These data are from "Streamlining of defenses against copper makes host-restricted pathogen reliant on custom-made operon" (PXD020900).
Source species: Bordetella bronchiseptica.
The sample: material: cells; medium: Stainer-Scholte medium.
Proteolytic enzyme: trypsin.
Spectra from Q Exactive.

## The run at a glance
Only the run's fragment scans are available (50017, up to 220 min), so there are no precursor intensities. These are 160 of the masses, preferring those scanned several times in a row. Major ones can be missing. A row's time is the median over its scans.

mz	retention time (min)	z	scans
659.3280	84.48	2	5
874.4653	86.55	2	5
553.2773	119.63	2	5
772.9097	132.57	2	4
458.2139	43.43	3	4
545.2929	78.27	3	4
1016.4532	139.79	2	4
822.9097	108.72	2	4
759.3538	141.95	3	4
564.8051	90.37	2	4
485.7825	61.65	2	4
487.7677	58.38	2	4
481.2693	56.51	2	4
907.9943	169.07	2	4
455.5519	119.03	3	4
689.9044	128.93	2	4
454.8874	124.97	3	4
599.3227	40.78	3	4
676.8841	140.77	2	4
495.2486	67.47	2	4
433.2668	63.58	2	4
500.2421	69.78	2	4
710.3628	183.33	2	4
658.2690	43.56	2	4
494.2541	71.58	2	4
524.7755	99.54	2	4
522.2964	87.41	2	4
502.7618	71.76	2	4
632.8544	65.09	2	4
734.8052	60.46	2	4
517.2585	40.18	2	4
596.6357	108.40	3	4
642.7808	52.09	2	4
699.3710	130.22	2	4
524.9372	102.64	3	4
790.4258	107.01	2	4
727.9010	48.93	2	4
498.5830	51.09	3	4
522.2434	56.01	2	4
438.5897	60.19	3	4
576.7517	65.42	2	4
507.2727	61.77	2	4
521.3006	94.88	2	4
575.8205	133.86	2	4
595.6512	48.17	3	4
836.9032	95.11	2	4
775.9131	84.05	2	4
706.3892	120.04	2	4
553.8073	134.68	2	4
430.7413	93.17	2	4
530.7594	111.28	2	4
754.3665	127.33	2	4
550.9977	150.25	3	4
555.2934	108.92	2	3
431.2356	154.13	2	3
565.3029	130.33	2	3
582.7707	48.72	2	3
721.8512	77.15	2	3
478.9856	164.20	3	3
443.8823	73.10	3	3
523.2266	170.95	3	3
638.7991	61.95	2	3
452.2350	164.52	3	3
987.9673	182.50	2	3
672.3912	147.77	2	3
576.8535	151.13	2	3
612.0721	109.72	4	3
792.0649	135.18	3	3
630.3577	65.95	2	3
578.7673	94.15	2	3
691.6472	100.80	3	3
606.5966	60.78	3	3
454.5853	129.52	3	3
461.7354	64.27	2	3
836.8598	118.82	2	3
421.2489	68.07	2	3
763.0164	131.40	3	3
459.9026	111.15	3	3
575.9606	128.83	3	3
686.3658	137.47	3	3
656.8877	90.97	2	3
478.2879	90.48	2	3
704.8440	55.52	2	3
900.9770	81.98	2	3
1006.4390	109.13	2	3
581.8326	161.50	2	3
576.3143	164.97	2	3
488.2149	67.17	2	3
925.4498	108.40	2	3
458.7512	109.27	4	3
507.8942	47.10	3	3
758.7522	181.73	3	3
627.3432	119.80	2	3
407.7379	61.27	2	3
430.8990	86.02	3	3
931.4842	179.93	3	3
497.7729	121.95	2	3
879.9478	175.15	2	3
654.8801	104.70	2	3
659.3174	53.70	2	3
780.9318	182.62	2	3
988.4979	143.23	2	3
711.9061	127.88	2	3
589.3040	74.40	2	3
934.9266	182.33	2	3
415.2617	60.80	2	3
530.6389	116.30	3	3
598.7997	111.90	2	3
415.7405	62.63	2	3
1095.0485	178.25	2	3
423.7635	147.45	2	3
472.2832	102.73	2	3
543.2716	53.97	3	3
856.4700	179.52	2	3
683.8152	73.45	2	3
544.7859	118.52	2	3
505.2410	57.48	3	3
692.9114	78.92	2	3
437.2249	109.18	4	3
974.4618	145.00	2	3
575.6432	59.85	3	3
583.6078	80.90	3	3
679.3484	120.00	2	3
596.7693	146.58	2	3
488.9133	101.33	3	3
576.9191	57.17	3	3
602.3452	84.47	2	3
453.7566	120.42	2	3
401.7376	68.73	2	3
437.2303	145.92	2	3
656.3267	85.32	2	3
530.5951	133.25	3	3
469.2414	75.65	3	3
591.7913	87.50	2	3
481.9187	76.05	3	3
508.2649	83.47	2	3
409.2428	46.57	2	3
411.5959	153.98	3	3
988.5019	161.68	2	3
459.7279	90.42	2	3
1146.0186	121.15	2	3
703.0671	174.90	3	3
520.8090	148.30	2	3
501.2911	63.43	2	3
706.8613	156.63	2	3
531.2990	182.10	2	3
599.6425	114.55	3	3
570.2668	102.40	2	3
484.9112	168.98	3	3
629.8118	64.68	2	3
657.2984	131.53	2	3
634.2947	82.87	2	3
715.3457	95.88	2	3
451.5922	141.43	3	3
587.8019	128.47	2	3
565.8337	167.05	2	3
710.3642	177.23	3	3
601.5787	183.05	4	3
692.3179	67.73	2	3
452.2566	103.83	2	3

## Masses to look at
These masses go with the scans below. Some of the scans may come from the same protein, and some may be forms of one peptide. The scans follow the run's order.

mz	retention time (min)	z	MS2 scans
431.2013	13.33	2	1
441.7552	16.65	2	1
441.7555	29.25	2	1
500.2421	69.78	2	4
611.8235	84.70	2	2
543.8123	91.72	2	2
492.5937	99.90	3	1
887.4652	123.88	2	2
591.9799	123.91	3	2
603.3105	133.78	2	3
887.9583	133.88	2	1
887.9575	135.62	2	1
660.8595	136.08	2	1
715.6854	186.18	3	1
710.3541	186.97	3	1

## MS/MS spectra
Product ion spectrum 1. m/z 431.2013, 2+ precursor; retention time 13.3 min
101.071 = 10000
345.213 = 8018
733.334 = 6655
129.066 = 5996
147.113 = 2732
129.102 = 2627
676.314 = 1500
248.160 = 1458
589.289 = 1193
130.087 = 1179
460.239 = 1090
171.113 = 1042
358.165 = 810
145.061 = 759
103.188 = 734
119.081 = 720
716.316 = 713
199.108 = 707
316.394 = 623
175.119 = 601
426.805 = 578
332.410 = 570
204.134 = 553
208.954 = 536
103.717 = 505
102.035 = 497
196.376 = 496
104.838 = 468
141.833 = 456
Peak identities: 101.071 a2, 129.066 b2, 129.102 y1-H2O, 130.087 y1-NH3, 145.061 internal GS, 147.113 y1, 171.113 internal PT-CO, 199.108 internal PT, 248.160 y2, 345.213 y3, 358.165 y7-H2O++, 460.239 y4, 676.314 y6, 716.316 y7-NH3, 733.334 y7
Leading candidate: GAGSEDPTK (confidence 99%)

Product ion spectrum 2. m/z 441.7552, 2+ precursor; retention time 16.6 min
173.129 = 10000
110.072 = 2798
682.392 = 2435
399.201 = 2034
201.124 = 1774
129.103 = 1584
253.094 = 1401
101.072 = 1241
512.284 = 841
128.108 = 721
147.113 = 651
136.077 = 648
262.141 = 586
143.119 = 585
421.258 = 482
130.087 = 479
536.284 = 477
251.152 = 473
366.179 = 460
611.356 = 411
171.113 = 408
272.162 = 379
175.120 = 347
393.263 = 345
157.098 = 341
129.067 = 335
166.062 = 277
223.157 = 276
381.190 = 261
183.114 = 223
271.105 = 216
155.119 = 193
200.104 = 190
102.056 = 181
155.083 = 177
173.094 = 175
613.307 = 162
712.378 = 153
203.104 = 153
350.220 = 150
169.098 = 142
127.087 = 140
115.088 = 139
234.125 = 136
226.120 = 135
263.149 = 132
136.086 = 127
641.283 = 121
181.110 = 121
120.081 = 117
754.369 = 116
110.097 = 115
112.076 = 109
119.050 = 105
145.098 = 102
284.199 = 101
Peak identities: 110.072 H immonium, 129.103 y1-H2O, 130.087 y1-NH3, 143.119 internal VA-CO, 147.113 y1, 171.113 internal VA, 173.129 a2, 183.114 b2-H2O, 201.124 b2, 223.157 internal IH-CO, 251.152 internal IH, 253.094 internal HD, 262.141 y2, 272.162 b3, 284.199 internal AVI, 350.220 internal VIH, 366.179 internal IHD, 381.190 y3-H2O, 399.201 y3, 421.258 internal AVIH, 512.284 y4, 611.356 y5, 682.392 y6
Leading candidate: TVAVIHDK (confidence 99%)

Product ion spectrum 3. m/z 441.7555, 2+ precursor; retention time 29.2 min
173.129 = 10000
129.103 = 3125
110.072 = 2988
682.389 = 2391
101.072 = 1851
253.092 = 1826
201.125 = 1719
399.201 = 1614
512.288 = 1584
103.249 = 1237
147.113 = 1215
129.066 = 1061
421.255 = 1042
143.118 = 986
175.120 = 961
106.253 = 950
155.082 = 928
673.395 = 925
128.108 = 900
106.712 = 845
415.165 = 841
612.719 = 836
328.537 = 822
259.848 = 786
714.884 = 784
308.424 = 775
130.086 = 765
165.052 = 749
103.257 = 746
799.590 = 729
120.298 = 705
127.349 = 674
Same precursor as scan 2, but 13 min later. Recurring here: that scan's b2, y1, y3, y4 and y6.
Peak identities: 110.072 H immonium, 129.103 y1-H2O, 130.086 y1-NH3, 147.113 y1, 173.129 a2, 201.125 b2, 399.201 y3, 421.255 internal AVIH, 512.288 y4, 682.389 y6
Leading candidate: TVAVIHDK (confidence 99%)

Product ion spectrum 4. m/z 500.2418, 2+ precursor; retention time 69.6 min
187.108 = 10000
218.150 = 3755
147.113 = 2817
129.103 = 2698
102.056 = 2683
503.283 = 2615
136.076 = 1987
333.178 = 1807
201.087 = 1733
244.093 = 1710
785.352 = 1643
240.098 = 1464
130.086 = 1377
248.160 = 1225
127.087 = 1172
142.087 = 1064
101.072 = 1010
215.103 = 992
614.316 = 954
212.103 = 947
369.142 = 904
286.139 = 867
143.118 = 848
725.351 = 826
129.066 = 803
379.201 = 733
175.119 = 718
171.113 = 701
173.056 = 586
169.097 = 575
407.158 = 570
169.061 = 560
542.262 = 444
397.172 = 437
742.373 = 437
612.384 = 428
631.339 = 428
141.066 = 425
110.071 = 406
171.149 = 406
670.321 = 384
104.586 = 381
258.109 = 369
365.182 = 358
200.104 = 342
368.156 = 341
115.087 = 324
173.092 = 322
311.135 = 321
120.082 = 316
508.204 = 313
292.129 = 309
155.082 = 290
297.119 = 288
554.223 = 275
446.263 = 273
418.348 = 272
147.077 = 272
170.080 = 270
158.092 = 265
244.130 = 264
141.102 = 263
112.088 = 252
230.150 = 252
Peak identities: 101.072 Q immonium, 102.056 E immonium, 129.103 y1-H2O, 130.086 y1-NH3, 141.066 a2, 147.113 y1, 169.061 b2, 212.103 a3, 218.150 y2, 240.098 b3, 258.109 internal GAE, 286.139 internal GLD, 333.178 y3, 369.142 b4, 446.263 y4, 503.283 y5, 554.223 b6, 614.316 y6-NH3, 631.339 y6, 742.373 y7-H2O
Leading candidate: (pyro)-QGAEQGLDAK (confidence 99%)
Looks chimeric with: DVDGAYMTK (2+), giving 215.103 b2, 248.160 y2, 379.201 y3, 542.262 y4, 670.321 y6, 785.352 y7

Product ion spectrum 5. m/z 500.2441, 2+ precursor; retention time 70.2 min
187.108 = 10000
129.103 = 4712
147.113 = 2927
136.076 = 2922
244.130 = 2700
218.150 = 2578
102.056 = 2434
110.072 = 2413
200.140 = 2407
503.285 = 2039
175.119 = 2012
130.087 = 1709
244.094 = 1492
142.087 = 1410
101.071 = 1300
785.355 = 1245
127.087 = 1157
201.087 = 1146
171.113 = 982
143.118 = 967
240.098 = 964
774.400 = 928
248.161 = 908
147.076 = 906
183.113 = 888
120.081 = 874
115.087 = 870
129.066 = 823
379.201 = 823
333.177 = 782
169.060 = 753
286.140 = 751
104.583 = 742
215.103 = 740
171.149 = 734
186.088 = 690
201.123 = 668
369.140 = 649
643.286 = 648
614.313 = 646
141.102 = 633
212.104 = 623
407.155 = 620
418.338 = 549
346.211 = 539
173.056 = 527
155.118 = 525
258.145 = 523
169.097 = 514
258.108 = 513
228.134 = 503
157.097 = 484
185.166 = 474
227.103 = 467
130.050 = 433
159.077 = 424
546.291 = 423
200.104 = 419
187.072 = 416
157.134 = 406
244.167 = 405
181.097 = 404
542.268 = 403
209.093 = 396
The same precursor as scan 4. Shared peaks include scan 4's b2, b3, b4, y1, y2, y3 and y5.
Peak identities: 101.071 Q immonium, 102.056 E immonium, 129.103 y1-H2O, 130.087 y1-NH3, 147.113 y1, 169.060 b2, 200.140 y2-H2O, 201.123 y2-NH3, 212.104 a3, 218.150 y2, 240.098 b3, 333.177 y3, 369.140 b4, 503.285 y5, 614.313 y6-NH3
Leading candidate: (pyro)-QGAEQGLDAK (confidence 90%)

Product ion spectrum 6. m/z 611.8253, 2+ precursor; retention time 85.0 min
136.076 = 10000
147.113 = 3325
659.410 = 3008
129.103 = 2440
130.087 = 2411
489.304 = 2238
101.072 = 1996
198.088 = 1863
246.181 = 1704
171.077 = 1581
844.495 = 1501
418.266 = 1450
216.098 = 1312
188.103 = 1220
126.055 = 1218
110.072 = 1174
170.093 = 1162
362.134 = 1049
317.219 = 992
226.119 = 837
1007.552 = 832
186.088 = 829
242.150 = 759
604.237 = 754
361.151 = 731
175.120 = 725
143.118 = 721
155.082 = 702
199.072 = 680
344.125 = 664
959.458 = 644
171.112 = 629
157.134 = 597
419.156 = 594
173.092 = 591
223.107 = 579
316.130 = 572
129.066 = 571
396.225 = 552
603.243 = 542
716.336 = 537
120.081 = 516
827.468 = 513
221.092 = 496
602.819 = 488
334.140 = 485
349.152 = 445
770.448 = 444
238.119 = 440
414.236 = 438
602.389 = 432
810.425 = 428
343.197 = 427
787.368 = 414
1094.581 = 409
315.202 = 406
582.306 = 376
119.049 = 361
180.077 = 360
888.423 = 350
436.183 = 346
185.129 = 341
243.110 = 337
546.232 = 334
Peak identities: 101.072 a1, 129.103 y1-H2O, 130.087 y1-NH3, 136.076 Y immonium, 143.118 internal GI-CO, 147.113 y1, 155.082 internal AT-H2O, 157.134 internal IA-CO, 171.112 internal GI, 173.092 internal AT, 185.129 internal IA, 186.088 internal GQ, 188.103 a2, 198.088 b2-H2O, 199.072 b2-NH3, 216.098 b2, 221.092 internal YG, 242.150 internal GIA, 243.110 internal GQG, 246.181 y2, 317.219 y3, 343.197 internal GIAT, 349.152 internal YGQ, 361.151 b3-H2O, 362.134 b3-NH3, 414.236 y9-NH3++, 418.266 y4, 419.156 b4-NH3, 436.183 b4, 489.304 y5, 546.232 b5-H2O, 602.389 y6, 602.819 precursor-H2O++, 604.237 b6-NH3, 659.410 y7, 716.336 b7-H2O, 770.448 y8-NH3, 787.368 b8-H2O, 827.468 y9-NH3, 844.495 y9, 888.423 b9-H2O, 959.458 b10-H2O, 1007.552 y10, 1094.581 y11
Leading candidate: QSYGQGIATAVK (confidence 99%)

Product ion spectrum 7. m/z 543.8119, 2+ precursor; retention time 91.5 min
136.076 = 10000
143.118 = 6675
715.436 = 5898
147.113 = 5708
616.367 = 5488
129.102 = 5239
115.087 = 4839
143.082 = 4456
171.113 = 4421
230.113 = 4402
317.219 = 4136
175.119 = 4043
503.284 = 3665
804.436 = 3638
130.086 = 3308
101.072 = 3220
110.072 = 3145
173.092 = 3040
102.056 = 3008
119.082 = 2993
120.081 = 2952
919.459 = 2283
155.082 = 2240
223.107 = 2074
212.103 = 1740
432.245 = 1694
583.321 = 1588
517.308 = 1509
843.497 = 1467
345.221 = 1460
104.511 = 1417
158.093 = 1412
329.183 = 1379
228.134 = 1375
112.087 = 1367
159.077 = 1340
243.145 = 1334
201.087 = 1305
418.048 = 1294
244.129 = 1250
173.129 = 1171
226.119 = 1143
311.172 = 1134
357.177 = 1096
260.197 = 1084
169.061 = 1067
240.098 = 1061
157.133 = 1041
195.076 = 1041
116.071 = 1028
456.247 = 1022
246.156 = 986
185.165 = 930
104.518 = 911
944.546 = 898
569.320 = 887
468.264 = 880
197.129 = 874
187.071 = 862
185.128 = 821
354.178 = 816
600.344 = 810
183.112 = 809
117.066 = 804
Peak identities: 101.072 Q immonium, 115.087 a2, 129.102 y1-H2O, 130.086 y1-NH3, 143.082 b2, 147.113 y1, 226.119 b3-H2O, 244.129 b3, 260.197 y2, 311.172 internal TQV-H2O, 317.219 y3, 329.183 internal TQV, 354.178 b4-H2O, 357.177 internal IADG, 432.245 y4, 503.284 y5, 616.367 y6, 715.436 y7, 843.497 y8, 944.546 y9
Leading candidate: AATQVIADGIK (confidence 99%)

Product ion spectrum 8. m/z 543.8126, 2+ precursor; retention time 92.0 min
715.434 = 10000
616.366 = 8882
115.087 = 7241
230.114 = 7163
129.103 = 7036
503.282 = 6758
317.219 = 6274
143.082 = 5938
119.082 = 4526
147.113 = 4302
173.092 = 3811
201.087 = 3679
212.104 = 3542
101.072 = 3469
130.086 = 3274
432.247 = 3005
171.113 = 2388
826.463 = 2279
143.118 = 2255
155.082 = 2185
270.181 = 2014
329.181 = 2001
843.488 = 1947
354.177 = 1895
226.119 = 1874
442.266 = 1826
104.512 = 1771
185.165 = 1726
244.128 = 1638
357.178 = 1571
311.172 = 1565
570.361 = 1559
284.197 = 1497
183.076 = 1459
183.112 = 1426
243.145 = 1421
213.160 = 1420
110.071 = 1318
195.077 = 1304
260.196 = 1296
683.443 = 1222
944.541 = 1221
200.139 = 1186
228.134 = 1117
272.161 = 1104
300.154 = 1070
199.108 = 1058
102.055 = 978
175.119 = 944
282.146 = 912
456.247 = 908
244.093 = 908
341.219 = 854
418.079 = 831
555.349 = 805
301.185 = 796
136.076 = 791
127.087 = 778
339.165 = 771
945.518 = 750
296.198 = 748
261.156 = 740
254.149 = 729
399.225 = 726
The same precursor as scan 7. The peaks in common include scan 7's y2, y3, y4, y5, y6, y7, y8 and y9.
Peak identities: 101.072 Q immonium, 115.087 a2, 129.103 y1-H2O, 130.086 y1-NH3, 143.082 b2, 143.118 internal GI-CO, 147.113 y1, 155.082 internal AT-H2O, 171.113 internal GI, 173.092 internal AT, 185.165 internal VI-CO, 200.139 internal QV-CO, 212.104 internal TQ-H2O, 213.160 internal VI, 226.119 b3-H2O, 228.134 internal QV, 230.114 internal TQ, 244.093 internal ADG, 244.128 b3, 260.196 y2, 284.197 internal VIA, 300.154 internal IAD, 311.172 internal TQV-H2O, 317.219 y3, 329.181 internal TQV, 341.219 internal QVI, 354.177 b4-H2O, 357.178 internal IADG, 399.225 internal VIAD, 432.247 y4, 442.266 internal TQVI, 503.282 y5, 616.366 y6, 715.434 y7, 826.463 y8-NH3, 843.488 y8, 944.541 y9
Leading candidate: AATQVIADGIK (confidence 99%)

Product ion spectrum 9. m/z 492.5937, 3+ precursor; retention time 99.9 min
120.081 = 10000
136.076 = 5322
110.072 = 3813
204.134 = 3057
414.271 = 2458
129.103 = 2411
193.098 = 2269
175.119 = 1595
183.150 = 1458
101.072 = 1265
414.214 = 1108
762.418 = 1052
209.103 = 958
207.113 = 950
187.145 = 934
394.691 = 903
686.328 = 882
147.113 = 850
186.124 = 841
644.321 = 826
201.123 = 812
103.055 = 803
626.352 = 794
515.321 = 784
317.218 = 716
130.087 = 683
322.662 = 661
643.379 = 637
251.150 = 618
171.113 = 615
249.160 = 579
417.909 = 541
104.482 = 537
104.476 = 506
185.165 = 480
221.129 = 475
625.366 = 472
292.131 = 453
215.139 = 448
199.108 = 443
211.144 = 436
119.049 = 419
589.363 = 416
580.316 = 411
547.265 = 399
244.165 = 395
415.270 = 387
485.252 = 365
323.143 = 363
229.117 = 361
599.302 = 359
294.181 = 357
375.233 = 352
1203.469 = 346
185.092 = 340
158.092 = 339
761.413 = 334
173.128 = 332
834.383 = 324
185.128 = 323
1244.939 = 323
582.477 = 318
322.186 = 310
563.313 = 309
Peak identities: 101.072 Q immonium, 110.072 H immonium, 120.081 F immonium, 129.103 y1-H2O, 130.087 y1-NH3, 136.076 Y immonium, 147.113 y1, 171.113 internal IG, 183.150 internal PI-CO, 186.124 y2-H2O, 199.108 internal TP, 204.134 y2, 209.103 internal HA, 211.144 internal PI, 249.160 a2, 251.150 internal LH, 317.218 y3, 322.186 internal LHA, 414.214 b3, 414.271 y4, 485.252 b4, 515.321 y5, 599.302 b5, 625.366 y6-H2O, 626.352 y6-NH3, 643.379 y6, 686.328 b6
Leading candidate: YLHANSFQTPIGK (confidence 99%)

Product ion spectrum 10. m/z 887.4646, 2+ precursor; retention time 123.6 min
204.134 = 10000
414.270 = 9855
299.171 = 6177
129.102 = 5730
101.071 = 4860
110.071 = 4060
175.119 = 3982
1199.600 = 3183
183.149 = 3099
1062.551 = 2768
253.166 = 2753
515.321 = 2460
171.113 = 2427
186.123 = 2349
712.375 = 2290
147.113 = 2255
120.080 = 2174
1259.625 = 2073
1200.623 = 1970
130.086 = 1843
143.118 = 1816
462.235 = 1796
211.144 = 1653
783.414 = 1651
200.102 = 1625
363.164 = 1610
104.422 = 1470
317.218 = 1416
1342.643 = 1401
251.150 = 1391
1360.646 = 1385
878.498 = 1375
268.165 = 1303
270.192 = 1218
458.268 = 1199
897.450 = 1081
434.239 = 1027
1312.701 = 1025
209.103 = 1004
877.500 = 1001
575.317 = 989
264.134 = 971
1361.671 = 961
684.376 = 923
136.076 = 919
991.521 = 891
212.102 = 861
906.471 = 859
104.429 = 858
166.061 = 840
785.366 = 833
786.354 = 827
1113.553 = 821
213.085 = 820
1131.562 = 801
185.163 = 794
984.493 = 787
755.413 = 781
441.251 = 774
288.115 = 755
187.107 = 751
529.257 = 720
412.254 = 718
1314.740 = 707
Relative to scan 9, this peptide measures about 298.16 Da heavier. Recurring here: that scan's y1, y2, y3, y4 and y5. Shifted by that mass: that scan's b3 to 712.375 (b6 here), b4 to 783.414 (b7 here), b5 to 897.450 (b8 here), b6 to 984.493 (b9 here).
Peak identities: 101.071 Q immonium, 110.071 H immonium, 120.080 F immonium, 129.102 y1-H2O, 130.086 y1-NH3, 136.076 Y immonium, 143.118 a2, 147.113 y1, 171.113 b2, 183.149 internal PI-CO, 186.123 y2-H2O, 187.107 y2-NH3, 200.102 internal AQ, 204.134 y2, 209.103 internal HA, 211.144 internal PI, 251.150 internal LH, 268.165 internal PIG, 299.171 b3, 317.218 y3, 363.164 internal AQY, 414.270 y4, 434.239 a4, 462.235 b4, 515.321 y5, 575.317 b5, 712.375 b6, 783.414 b7, 897.450 b8, 984.493 b9, 991.521 y9, 1062.551 y10, 1113.553 b10-H2O, 1131.562 b10, 1259.625 b11, 1312.701 y12, 1342.643 b12-H2O
Leading candidate: VAQYLHANSFQTPIGK (confidence 99%)

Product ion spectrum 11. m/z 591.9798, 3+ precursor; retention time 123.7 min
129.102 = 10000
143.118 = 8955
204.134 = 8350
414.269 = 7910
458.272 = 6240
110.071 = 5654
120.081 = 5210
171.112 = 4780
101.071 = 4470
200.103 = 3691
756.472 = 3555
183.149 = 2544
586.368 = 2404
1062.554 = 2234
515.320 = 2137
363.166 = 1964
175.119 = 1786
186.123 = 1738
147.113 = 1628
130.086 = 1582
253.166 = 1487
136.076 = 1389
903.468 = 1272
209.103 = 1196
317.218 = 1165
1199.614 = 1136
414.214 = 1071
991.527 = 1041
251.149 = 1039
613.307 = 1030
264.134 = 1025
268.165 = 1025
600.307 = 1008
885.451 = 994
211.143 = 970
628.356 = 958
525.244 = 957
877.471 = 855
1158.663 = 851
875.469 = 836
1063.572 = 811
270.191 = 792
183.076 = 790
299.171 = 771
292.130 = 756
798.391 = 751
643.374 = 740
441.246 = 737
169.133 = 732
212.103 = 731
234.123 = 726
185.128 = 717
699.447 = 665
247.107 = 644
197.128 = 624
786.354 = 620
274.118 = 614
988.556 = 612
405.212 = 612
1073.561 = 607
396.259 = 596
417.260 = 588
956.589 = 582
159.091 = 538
Same neutral mass as scan 10, in a different charge state and at about the same time. Shared peaks include that scan's b3, y1, y2, y3, y4, y5, y9 and y10.
Peak identities: 101.071 Q immonium, 110.071 H immonium, 120.081 F immonium, 129.102 y1-H2O, 130.086 y1-NH3, 136.076 Y immonium, 143.118 a2, 147.113 y1, 171.112 b2, 183.149 internal PI-CO, 186.123 y2-H2O, 200.103 internal AQ, 204.134 y2, 209.103 internal HA, 211.143 internal PI, 251.149 internal LH, 264.134 internal QY-CO, 268.165 internal PIG, 292.130 internal QY, 299.171 b3, 317.218 y3, 363.166 internal AQY, 396.259 y4-H2O, 405.212 internal QYL, 414.214 internal YLH, 414.269 y4, 515.320 y5, 600.307 y11++, 643.374 y6, 877.471 y8, 991.527 y9, 1062.554 y10, 1199.614 y11
Leading candidate: VAQYLHANSFQTPIGK (confidence 99%)
Looks chimeric with: IRFPNTSSIGIKPVSR (3+), giving 175.119 y1, 270.191 b2, 417.260 b3, 458.272 y4, 586.368 y5, 628.356 b5, 699.447 y6, 756.472 y7, 903.468 b8, 956.589 y9

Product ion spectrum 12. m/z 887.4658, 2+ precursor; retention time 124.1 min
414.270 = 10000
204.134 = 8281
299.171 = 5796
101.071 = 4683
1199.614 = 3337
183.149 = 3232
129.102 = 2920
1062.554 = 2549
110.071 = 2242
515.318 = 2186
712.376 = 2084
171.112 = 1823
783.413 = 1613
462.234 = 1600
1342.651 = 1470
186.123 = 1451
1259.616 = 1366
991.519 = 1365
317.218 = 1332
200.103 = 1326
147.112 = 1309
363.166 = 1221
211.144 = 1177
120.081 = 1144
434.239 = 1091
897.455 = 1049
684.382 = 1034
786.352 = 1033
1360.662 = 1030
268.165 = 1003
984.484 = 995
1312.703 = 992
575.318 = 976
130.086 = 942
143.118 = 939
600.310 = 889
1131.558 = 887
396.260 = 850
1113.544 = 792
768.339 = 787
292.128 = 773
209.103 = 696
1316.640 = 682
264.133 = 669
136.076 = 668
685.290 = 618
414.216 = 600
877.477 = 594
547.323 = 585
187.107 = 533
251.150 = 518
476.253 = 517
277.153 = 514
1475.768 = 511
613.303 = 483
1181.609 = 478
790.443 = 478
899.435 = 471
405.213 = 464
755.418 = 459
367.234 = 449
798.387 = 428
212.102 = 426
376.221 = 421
The same neutral mass as scan 11, in a different charge state and at about the same time. Shared peaks include scan 11's y3, y4, y5, y8, y9, y10, y11 and y11++.
Peak identities: 101.071 Q immonium, 110.071 H immonium, 120.081 F immonium, 129.102 y1-H2O, 130.086 y1-NH3, 136.076 Y immonium, 143.118 a2, 147.112 y1, 171.112 b2, 183.149 internal PI-CO, 186.123 y2-H2O, 187.107 y2-NH3, 200.103 internal AQ, 204.134 y2, 209.103 internal HA, 211.144 internal PI, 251.150 internal LH, 264.133 internal QY-CO, 268.165 internal PIG, 277.153 internal YL, 292.128 internal QY, 299.171 b3, 317.218 y3, 363.166 internal AQY, 396.260 y4-H2O, 405.213 internal QYL, 414.216 internal YLH, 414.270 y4, 434.239 a4, 462.234 b4, 476.253 internal AQYL, 515.318 y5, 547.323 a5, 575.318 b5, 600.310 y11++, 684.382 a6, 712.376 b6, 755.418 a7, 783.413 b7, 790.443 y7, 877.477 y8, 897.455 b8, 984.484 b9, 991.519 y9, 1062.554 y10, 1113.544 b10-H2O, 1131.558 b10, 1181.609 y11-H2O, 1199.614 y11, 1259.616 b11, 1312.703 y12, 1342.651 b12-H2O, 1360.662 b12, 1475.768 y13
Leading candidate: VAQYLHANSFQTPIGK (confidence 99%)

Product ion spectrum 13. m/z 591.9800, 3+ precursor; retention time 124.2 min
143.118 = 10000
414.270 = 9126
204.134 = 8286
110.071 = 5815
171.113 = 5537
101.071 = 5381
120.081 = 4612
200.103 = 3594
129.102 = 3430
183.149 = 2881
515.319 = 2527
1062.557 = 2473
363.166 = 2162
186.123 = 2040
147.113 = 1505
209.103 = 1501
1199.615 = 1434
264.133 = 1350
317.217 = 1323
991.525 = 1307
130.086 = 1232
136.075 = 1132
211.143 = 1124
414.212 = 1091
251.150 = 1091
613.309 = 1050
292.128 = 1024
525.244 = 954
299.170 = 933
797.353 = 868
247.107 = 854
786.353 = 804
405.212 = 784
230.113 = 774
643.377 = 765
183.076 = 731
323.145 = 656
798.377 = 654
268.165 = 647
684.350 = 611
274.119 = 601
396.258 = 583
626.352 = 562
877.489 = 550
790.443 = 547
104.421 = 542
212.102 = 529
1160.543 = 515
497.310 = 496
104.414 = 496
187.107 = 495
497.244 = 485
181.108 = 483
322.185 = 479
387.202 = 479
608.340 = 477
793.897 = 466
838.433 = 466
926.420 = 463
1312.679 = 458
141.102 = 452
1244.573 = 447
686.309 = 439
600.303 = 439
Same precursor as scan 11. Shared peaks include scan 11's y2, y3, y4, y5, y6, y9, y10 and y11.
Peak identities: 101.071 Q immonium, 110.071 H immonium, 120.081 F immonium, 129.102 y1-H2O, 130.086 y1-NH3, 136.075 Y immonium, 143.118 a2, 147.113 y1, 171.113 b2, 181.108 internal HA-CO, 183.149 internal PI-CO, 186.123 y2-H2O, 187.107 y2-NH3, 200.103 internal AQ, 204.134 y2, 209.103 internal HA, 211.143 internal PI, 212.102 internal QT-H2O, 230.113 internal QT, 251.150 internal LH, 264.133 internal QY-CO, 268.165 internal PIG, 292.128 internal QY, 299.170 b3, 317.217 y3, 322.185 internal LHA, 323.145 internal HAN, 363.166 internal AQY, 396.258 y4-H2O, 405.212 internal QYL, 414.212 internal YLH, 414.270 y4, 497.310 y5-H2O, 515.319 y5, 626.352 y6-NH3, 643.377 y6, 790.443 y7, 793.897 y14-NH3++, 991.525 y9, 1062.557 y10, 1199.615 y11
Leading candidate: VAQYLHANSFQTPIGK (confidence 99%)

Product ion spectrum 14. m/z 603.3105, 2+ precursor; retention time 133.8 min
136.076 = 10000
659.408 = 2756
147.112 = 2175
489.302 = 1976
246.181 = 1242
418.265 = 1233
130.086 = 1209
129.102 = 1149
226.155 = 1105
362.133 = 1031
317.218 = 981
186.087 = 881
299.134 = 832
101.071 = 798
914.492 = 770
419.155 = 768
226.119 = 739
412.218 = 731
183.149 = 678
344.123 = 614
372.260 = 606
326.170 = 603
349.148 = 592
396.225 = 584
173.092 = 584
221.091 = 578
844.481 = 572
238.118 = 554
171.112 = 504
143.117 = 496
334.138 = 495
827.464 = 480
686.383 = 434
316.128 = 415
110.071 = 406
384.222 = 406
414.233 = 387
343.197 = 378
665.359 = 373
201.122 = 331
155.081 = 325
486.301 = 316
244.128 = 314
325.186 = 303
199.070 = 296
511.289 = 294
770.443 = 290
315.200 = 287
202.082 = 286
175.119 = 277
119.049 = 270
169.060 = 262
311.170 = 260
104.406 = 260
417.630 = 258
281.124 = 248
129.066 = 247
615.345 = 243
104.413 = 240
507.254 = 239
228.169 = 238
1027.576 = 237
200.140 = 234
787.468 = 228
Against scan 6, this peptide measures about 17.03 Da lighter. Recurring here: that scan's y1, y2, y3, y4, y5, y7 and y9. Moved by the same mass: scan 6's b2 to 199.070, b4 to 419.155.
Peak identities: 101.071 Q immonium, 129.102 y1-H2O, 130.086 y1-NH3, 136.076 Y immonium, 143.117 internal GI-CO, 147.112 y1, 155.081 internal AT-H2O, 171.112 internal GI, 173.092 internal AT, 186.087 internal GQ, 199.070 b2, 221.091 internal YG, 226.119 internal ATA-H2O, 228.169 y2-H2O, 244.128 internal ATA, 246.181 y2, 317.218 y3, 334.138 a3, 343.197 internal GIAT, 344.123 b3-H2O, 349.148 internal YGQ, 362.133 b3, 414.233 y9-NH3++, 418.265 y4, 419.155 b4, 489.302 y5, 659.408 y7, 770.443 y8-NH3, 787.468 y8, 827.464 y9-NH3, 844.481 y9
Leading candidate: (pyro)-QSYGQGIATAVK (confidence 99%)

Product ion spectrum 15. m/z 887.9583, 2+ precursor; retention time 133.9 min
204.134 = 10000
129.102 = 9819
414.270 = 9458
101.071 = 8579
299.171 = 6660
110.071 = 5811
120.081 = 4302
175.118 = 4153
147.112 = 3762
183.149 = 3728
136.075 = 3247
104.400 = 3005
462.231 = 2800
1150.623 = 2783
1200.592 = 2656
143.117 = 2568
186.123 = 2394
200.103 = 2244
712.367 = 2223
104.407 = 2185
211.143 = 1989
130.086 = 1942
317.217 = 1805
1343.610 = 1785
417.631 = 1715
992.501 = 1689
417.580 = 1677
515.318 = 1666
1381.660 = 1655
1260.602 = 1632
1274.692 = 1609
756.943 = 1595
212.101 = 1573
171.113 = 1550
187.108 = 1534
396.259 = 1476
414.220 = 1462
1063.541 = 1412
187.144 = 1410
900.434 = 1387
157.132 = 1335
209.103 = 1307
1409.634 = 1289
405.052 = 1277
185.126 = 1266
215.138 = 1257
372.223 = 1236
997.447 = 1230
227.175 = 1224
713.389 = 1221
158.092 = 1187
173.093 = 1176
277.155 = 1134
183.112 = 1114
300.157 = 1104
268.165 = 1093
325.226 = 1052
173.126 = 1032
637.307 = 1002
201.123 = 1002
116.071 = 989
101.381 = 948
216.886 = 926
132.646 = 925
Against scan 13, this peptide measures about 0.98 Da heavier. Recurring here: that scan's b2, b3, y1, y2, y3, y4 and y5. Moved by the same mass: that scan's y9 to 992.501, y10 to 1063.541, y11 to 1200.592.
Peak identities: 101.071 Q immonium, 110.071 H immonium, 120.081 F immonium, 129.102 y1-H2O, 130.086 y1-NH3, 136.075 Y immonium, 143.117 a2, 147.112 y1, 171.113 b2, 183.149 internal PI-CO, 186.123 y2-H2O, 187.108 y2-NH3, 200.103 internal AQ, 204.134 y2, 209.103 internal HA, 211.143 internal PI, 268.165 internal PIG, 277.155 internal YL, 299.171 b3, 317.217 y3, 396.259 y4-H2O, 414.270 y4, 462.231 b4, 515.318 y5, 992.501 y9, 1063.541 y10, 1200.592 y11, 1260.602 b11
Leading candidate: VAQYLHANSFQ(deam)TPIGK (confidence 55%) / VAQYLHAN(deam)SFQTPIGK (confidence 40%)

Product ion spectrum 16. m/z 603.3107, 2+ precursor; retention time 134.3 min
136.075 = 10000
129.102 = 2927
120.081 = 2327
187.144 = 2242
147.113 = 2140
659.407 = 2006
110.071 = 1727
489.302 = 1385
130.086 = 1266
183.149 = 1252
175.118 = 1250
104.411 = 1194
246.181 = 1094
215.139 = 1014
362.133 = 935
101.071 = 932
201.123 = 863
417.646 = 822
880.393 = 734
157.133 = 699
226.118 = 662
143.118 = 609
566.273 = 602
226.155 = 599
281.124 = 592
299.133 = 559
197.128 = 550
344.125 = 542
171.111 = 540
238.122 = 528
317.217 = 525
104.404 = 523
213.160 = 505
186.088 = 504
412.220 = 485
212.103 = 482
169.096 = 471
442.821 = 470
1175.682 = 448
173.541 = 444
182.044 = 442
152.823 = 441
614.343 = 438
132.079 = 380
The same precursor as scan 14. The peaks in common include scan 14's b3, y1, y2, y3, y5 and y7.
Peak identities: 101.071 Q immonium, 129.102 y1-H2O, 130.086 y1-NH3, 136.075 Y immonium, 143.118 internal GI-CO, 147.113 y1, 171.111 internal GI, 182.044 b2-NH3, 186.088 internal GQ, 246.181 y2, 317.217 y3, 344.125 b3-H2O, 362.133 b3, 489.302 y5, 659.407 y7
Leading candidate: (pyro)-QSYGQGIATAVK (confidence 99%)

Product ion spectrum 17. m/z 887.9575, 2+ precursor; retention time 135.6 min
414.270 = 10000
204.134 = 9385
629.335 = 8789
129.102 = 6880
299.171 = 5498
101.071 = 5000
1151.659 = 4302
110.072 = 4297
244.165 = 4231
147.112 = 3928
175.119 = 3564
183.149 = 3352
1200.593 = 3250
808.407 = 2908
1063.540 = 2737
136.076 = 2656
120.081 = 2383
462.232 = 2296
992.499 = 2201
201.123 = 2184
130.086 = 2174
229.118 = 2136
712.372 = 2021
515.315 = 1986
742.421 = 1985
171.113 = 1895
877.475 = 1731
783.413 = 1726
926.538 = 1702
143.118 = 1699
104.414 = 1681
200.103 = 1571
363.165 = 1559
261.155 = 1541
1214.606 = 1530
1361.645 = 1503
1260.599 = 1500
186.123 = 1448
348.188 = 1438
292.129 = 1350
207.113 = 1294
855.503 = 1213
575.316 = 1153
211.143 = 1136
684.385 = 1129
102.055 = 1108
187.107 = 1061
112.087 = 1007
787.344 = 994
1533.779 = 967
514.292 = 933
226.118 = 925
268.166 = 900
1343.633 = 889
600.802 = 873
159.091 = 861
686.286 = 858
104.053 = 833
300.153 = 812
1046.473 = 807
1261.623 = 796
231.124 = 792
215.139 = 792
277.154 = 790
Against scan 13, the neutral mass is about 0.98 Da heavier. The peaks in common include that scan's b2, b3, y1, y2, y4 and y5. Moved by the same mass: that scan's y9 to 992.499, y10 to 1063.540, y11 to 1200.593.
Peak identities: 101.071 Q immonium, 110.072 H immonium, 120.081 F immonium, 129.102 y1-H2O, 130.086 y1-NH3, 136.076 Y immonium, 143.118 a2, 147.112 y1, 171.113 b2, 183.149 internal PI-CO, 186.123 y2-H2O, 187.107 y2-NH3, 200.103 internal AQ, 204.134 y2, 211.143 internal PI, 268.166 internal PIG, 277.154 internal YL, 292.129 internal QY, 299.171 b3, 363.165 internal AQY, 414.270 y4, 462.232 b4, 515.315 y5, 575.316 b5, 600.802 y11++, 684.385 a6, 712.372 b6, 783.413 b7, 877.475 y8, 992.499 y9, 1063.540 y10, 1200.593 y11, 1260.599 b11, 1343.633 b12-H2O, 1361.645 b12
Leading candidate: VAQYLHAN(deam)SFQTPIGK (confidence 95%)

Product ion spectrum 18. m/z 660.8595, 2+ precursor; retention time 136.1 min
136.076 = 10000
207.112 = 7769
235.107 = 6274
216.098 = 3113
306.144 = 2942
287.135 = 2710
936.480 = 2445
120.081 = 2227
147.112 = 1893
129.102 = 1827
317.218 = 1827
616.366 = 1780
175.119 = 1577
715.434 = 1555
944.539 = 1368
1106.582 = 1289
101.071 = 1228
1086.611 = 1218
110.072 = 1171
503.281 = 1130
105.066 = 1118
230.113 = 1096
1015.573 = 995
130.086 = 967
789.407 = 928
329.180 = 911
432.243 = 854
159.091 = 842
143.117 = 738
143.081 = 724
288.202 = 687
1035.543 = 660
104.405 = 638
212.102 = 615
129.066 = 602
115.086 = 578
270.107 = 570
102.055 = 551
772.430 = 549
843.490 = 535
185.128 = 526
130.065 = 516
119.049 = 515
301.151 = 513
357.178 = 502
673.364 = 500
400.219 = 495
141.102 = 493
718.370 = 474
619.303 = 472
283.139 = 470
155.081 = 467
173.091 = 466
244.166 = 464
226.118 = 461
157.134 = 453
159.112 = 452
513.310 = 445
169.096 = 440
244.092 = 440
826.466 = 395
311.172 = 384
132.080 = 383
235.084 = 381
Relative to scan 8, this peptide measures about 234.09 Da heavier. Recurring here: scan 8's y1, y3, y4, y5, y6, y7, y8 and y9.
Peak identities: 101.071 Q immonium, 115.086 internal AA-CO, 129.102 y1-H2O, 130.086 y1-NH3, 136.076 Y immonium, 143.081 internal AA, 147.112 y1, 155.081 internal AT-H2O, 157.134 internal IA-CO, 173.091 internal AT, 185.128 internal IA, 207.112 a2, 212.102 internal TQ-H2O, 230.113 internal TQ, 235.107 b2, 244.092 internal ADG, 283.139 internal ATQ-H2O, 301.151 internal ATQ, 306.144 b3, 311.172 internal TQV-H2O, 317.218 y3, 329.180 internal TQV, 357.178 internal IADG, 400.219 internal ATQV, 432.243 y4, 503.281 y5, 616.366 y6, 715.434 y7, 826.466 y8-NH3, 843.490 y8, 944.539 y9, 1015.573 y10, 1086.611 y11
Leading candidate: AYAATQVIADGIK (confidence 99%)

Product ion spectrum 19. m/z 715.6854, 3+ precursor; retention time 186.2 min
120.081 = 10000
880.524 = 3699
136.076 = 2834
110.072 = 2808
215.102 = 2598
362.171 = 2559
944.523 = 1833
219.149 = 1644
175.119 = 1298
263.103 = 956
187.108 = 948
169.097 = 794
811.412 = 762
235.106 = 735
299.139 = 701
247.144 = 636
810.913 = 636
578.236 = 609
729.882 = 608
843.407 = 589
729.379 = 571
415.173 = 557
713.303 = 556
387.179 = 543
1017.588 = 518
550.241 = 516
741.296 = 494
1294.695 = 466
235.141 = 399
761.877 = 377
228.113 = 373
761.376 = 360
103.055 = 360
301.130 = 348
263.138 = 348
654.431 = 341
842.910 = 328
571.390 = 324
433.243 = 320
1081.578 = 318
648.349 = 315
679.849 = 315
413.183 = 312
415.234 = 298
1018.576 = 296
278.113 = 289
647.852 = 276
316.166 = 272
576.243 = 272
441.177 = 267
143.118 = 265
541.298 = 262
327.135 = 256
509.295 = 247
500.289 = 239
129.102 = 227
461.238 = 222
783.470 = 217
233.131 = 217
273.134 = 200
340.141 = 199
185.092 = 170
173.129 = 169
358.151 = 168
Peak identities: 110.072 H immonium, 120.081 F immonium, 136.076 Y immonium, 175.119 y1, 187.108 a2, 215.102 b2, 219.149 internal FV-CO, 235.106 internal DF-CO, 247.144 internal FV, 263.103 internal DF, 263.138 internal VY, 273.134 internal YH-CO, 278.113 internal YGG, 299.139 internal YY-CO, 301.130 internal YH, 327.135 internal YY, 358.151 internal GYH, 362.171 b3, 415.173 internal GGYH, 415.234 y7-H2O++, 433.243 a4, 441.177 internal YYGG, 461.238 b4, 509.295 y9-CH4SO++, 541.298 y9++, 571.390 y5, 647.852 y12-CH4SO++, 648.349 y12-CH4SO++ isotope, 654.431 y6-CH4SO, 679.849 y12++, 729.379 y13-CH4SO++, 729.882 y13-CH4SO++ isotope, 761.376 y13++, 761.877 y13++ isotope, 783.470 y7-CH4SO, 810.913 y14-CH4SO++, 811.412 y14-CH4SO++ isotope, 842.910 y14++, 843.407 y14++ isotope, 880.524 y8-CH4SO, 944.523 y8, 1017.588 y9-CH4SO, 1081.578 y9, 1294.695 y12-CH4SO
Leading candidate: VDFVYYGGYHPEM(ox)GLLLR (confidence 99%)

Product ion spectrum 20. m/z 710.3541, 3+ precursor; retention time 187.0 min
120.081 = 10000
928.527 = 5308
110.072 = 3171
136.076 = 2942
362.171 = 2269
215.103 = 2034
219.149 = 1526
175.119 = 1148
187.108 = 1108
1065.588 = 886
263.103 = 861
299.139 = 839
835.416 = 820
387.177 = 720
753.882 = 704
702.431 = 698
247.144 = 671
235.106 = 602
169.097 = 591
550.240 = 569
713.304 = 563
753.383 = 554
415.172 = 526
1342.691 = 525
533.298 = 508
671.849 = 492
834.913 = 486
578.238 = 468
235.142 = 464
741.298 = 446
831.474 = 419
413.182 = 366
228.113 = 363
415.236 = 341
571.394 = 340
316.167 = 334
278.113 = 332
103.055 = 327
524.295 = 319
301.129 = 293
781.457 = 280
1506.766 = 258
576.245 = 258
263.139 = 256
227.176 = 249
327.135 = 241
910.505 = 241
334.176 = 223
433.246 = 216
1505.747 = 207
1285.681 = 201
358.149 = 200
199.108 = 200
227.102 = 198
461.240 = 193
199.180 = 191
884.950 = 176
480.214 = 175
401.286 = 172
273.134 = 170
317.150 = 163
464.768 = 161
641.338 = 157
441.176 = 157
Compared with scan 19, this peptide measures about 15.99 Da lighter. The peaks in common include scan 19's b2, b3, b4, y1 and y5. Shifted by that mass, divided by the ion's charge: scan 19's y8 to 928.527, y9 to 1065.588, y9++ to 533.298, y12++ to 671.849, y13++ to 753.383.
Peak identities: 110.072 H immonium, 120.081 F immonium, 136.076 Y immonium, 175.119 y1, 187.108 a2, 199.108 internal PE-CO, 199.180 internal LL-CO, 215.103 b2, 219.149 internal FV-CO, 227.102 internal PE, 227.176 internal LL, 235.106 internal DF-CO, 235.142 internal VY-CO, 247.144 internal FV, 263.103 internal DF, 263.139 internal VY, 273.134 internal YH-CO, 278.113 internal YGG, 299.139 internal YY-CO, 301.129 internal YH, 327.135 internal YY, 334.176 a3, 358.149 internal GYH, 362.171 b3, 401.286 y3, 415.172 internal GGYH, 415.236 internal MGLL, 433.246 a4, 441.176 internal YYGG, 461.240 b4, 464.768 y8++, 524.295 y9-H2O++, 533.298 y9++, 571.394 y5, 671.849 y12++, 702.431 y6, 753.383 y13++, 753.882 y13++ isotope, 831.474 y7, 834.913 y14++, 835.416 y14++ isotope, 928.527 y8, 1065.588 y9, 1285.681 y11, 1342.691 y12, 1505.747 y13
Leading candidate: VDFVYYGGYHPEMGLLLR (confidence 99%)

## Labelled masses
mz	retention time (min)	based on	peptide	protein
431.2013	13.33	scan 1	GAGSEDPTK	braC
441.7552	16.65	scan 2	TVAVIHDK	braC
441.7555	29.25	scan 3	TVAVIHDK	braC
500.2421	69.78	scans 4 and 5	(pyro)-QGAEQGLDAK	braC
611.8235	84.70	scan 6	QSYGQGIATAVK	braC
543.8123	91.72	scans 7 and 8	AATQVIADGIK	braC
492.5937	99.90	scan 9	YLHANSFQTPIGK	braC
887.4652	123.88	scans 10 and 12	VAQYLHANSFQTPIGK	braC
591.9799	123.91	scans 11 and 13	VAQYLHANSFQTPIGK	braC
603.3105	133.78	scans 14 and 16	(pyro)-QSYGQGIATAVK	braC
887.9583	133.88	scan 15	VAQYLHANSFQ(deam)TPIGK (site uncertain)	braC
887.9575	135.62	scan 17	VAQYLHAN(deam)SFQTPIGK	braC
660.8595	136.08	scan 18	AYAATQVIADGIK	braC
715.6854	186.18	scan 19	VDFVYYGGYHPEM(ox)GLLLR	braC
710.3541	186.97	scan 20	VDFVYYGGYHPEMGLLLR	braC

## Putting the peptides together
- Scans 1, 2, 3, 4, 5, 6, 7, 8, 9, 10, 11, 12, 13, 14, 15, 16, 17, 18, 19 and 20: 9 peptides of Leucine-, isoleucine-, valine-, threonine-, and alanine-binding protein (braC, A0ABR4RJI8). These scans cover residues 169-188, 223-250 and 309-346 of its 375 residues.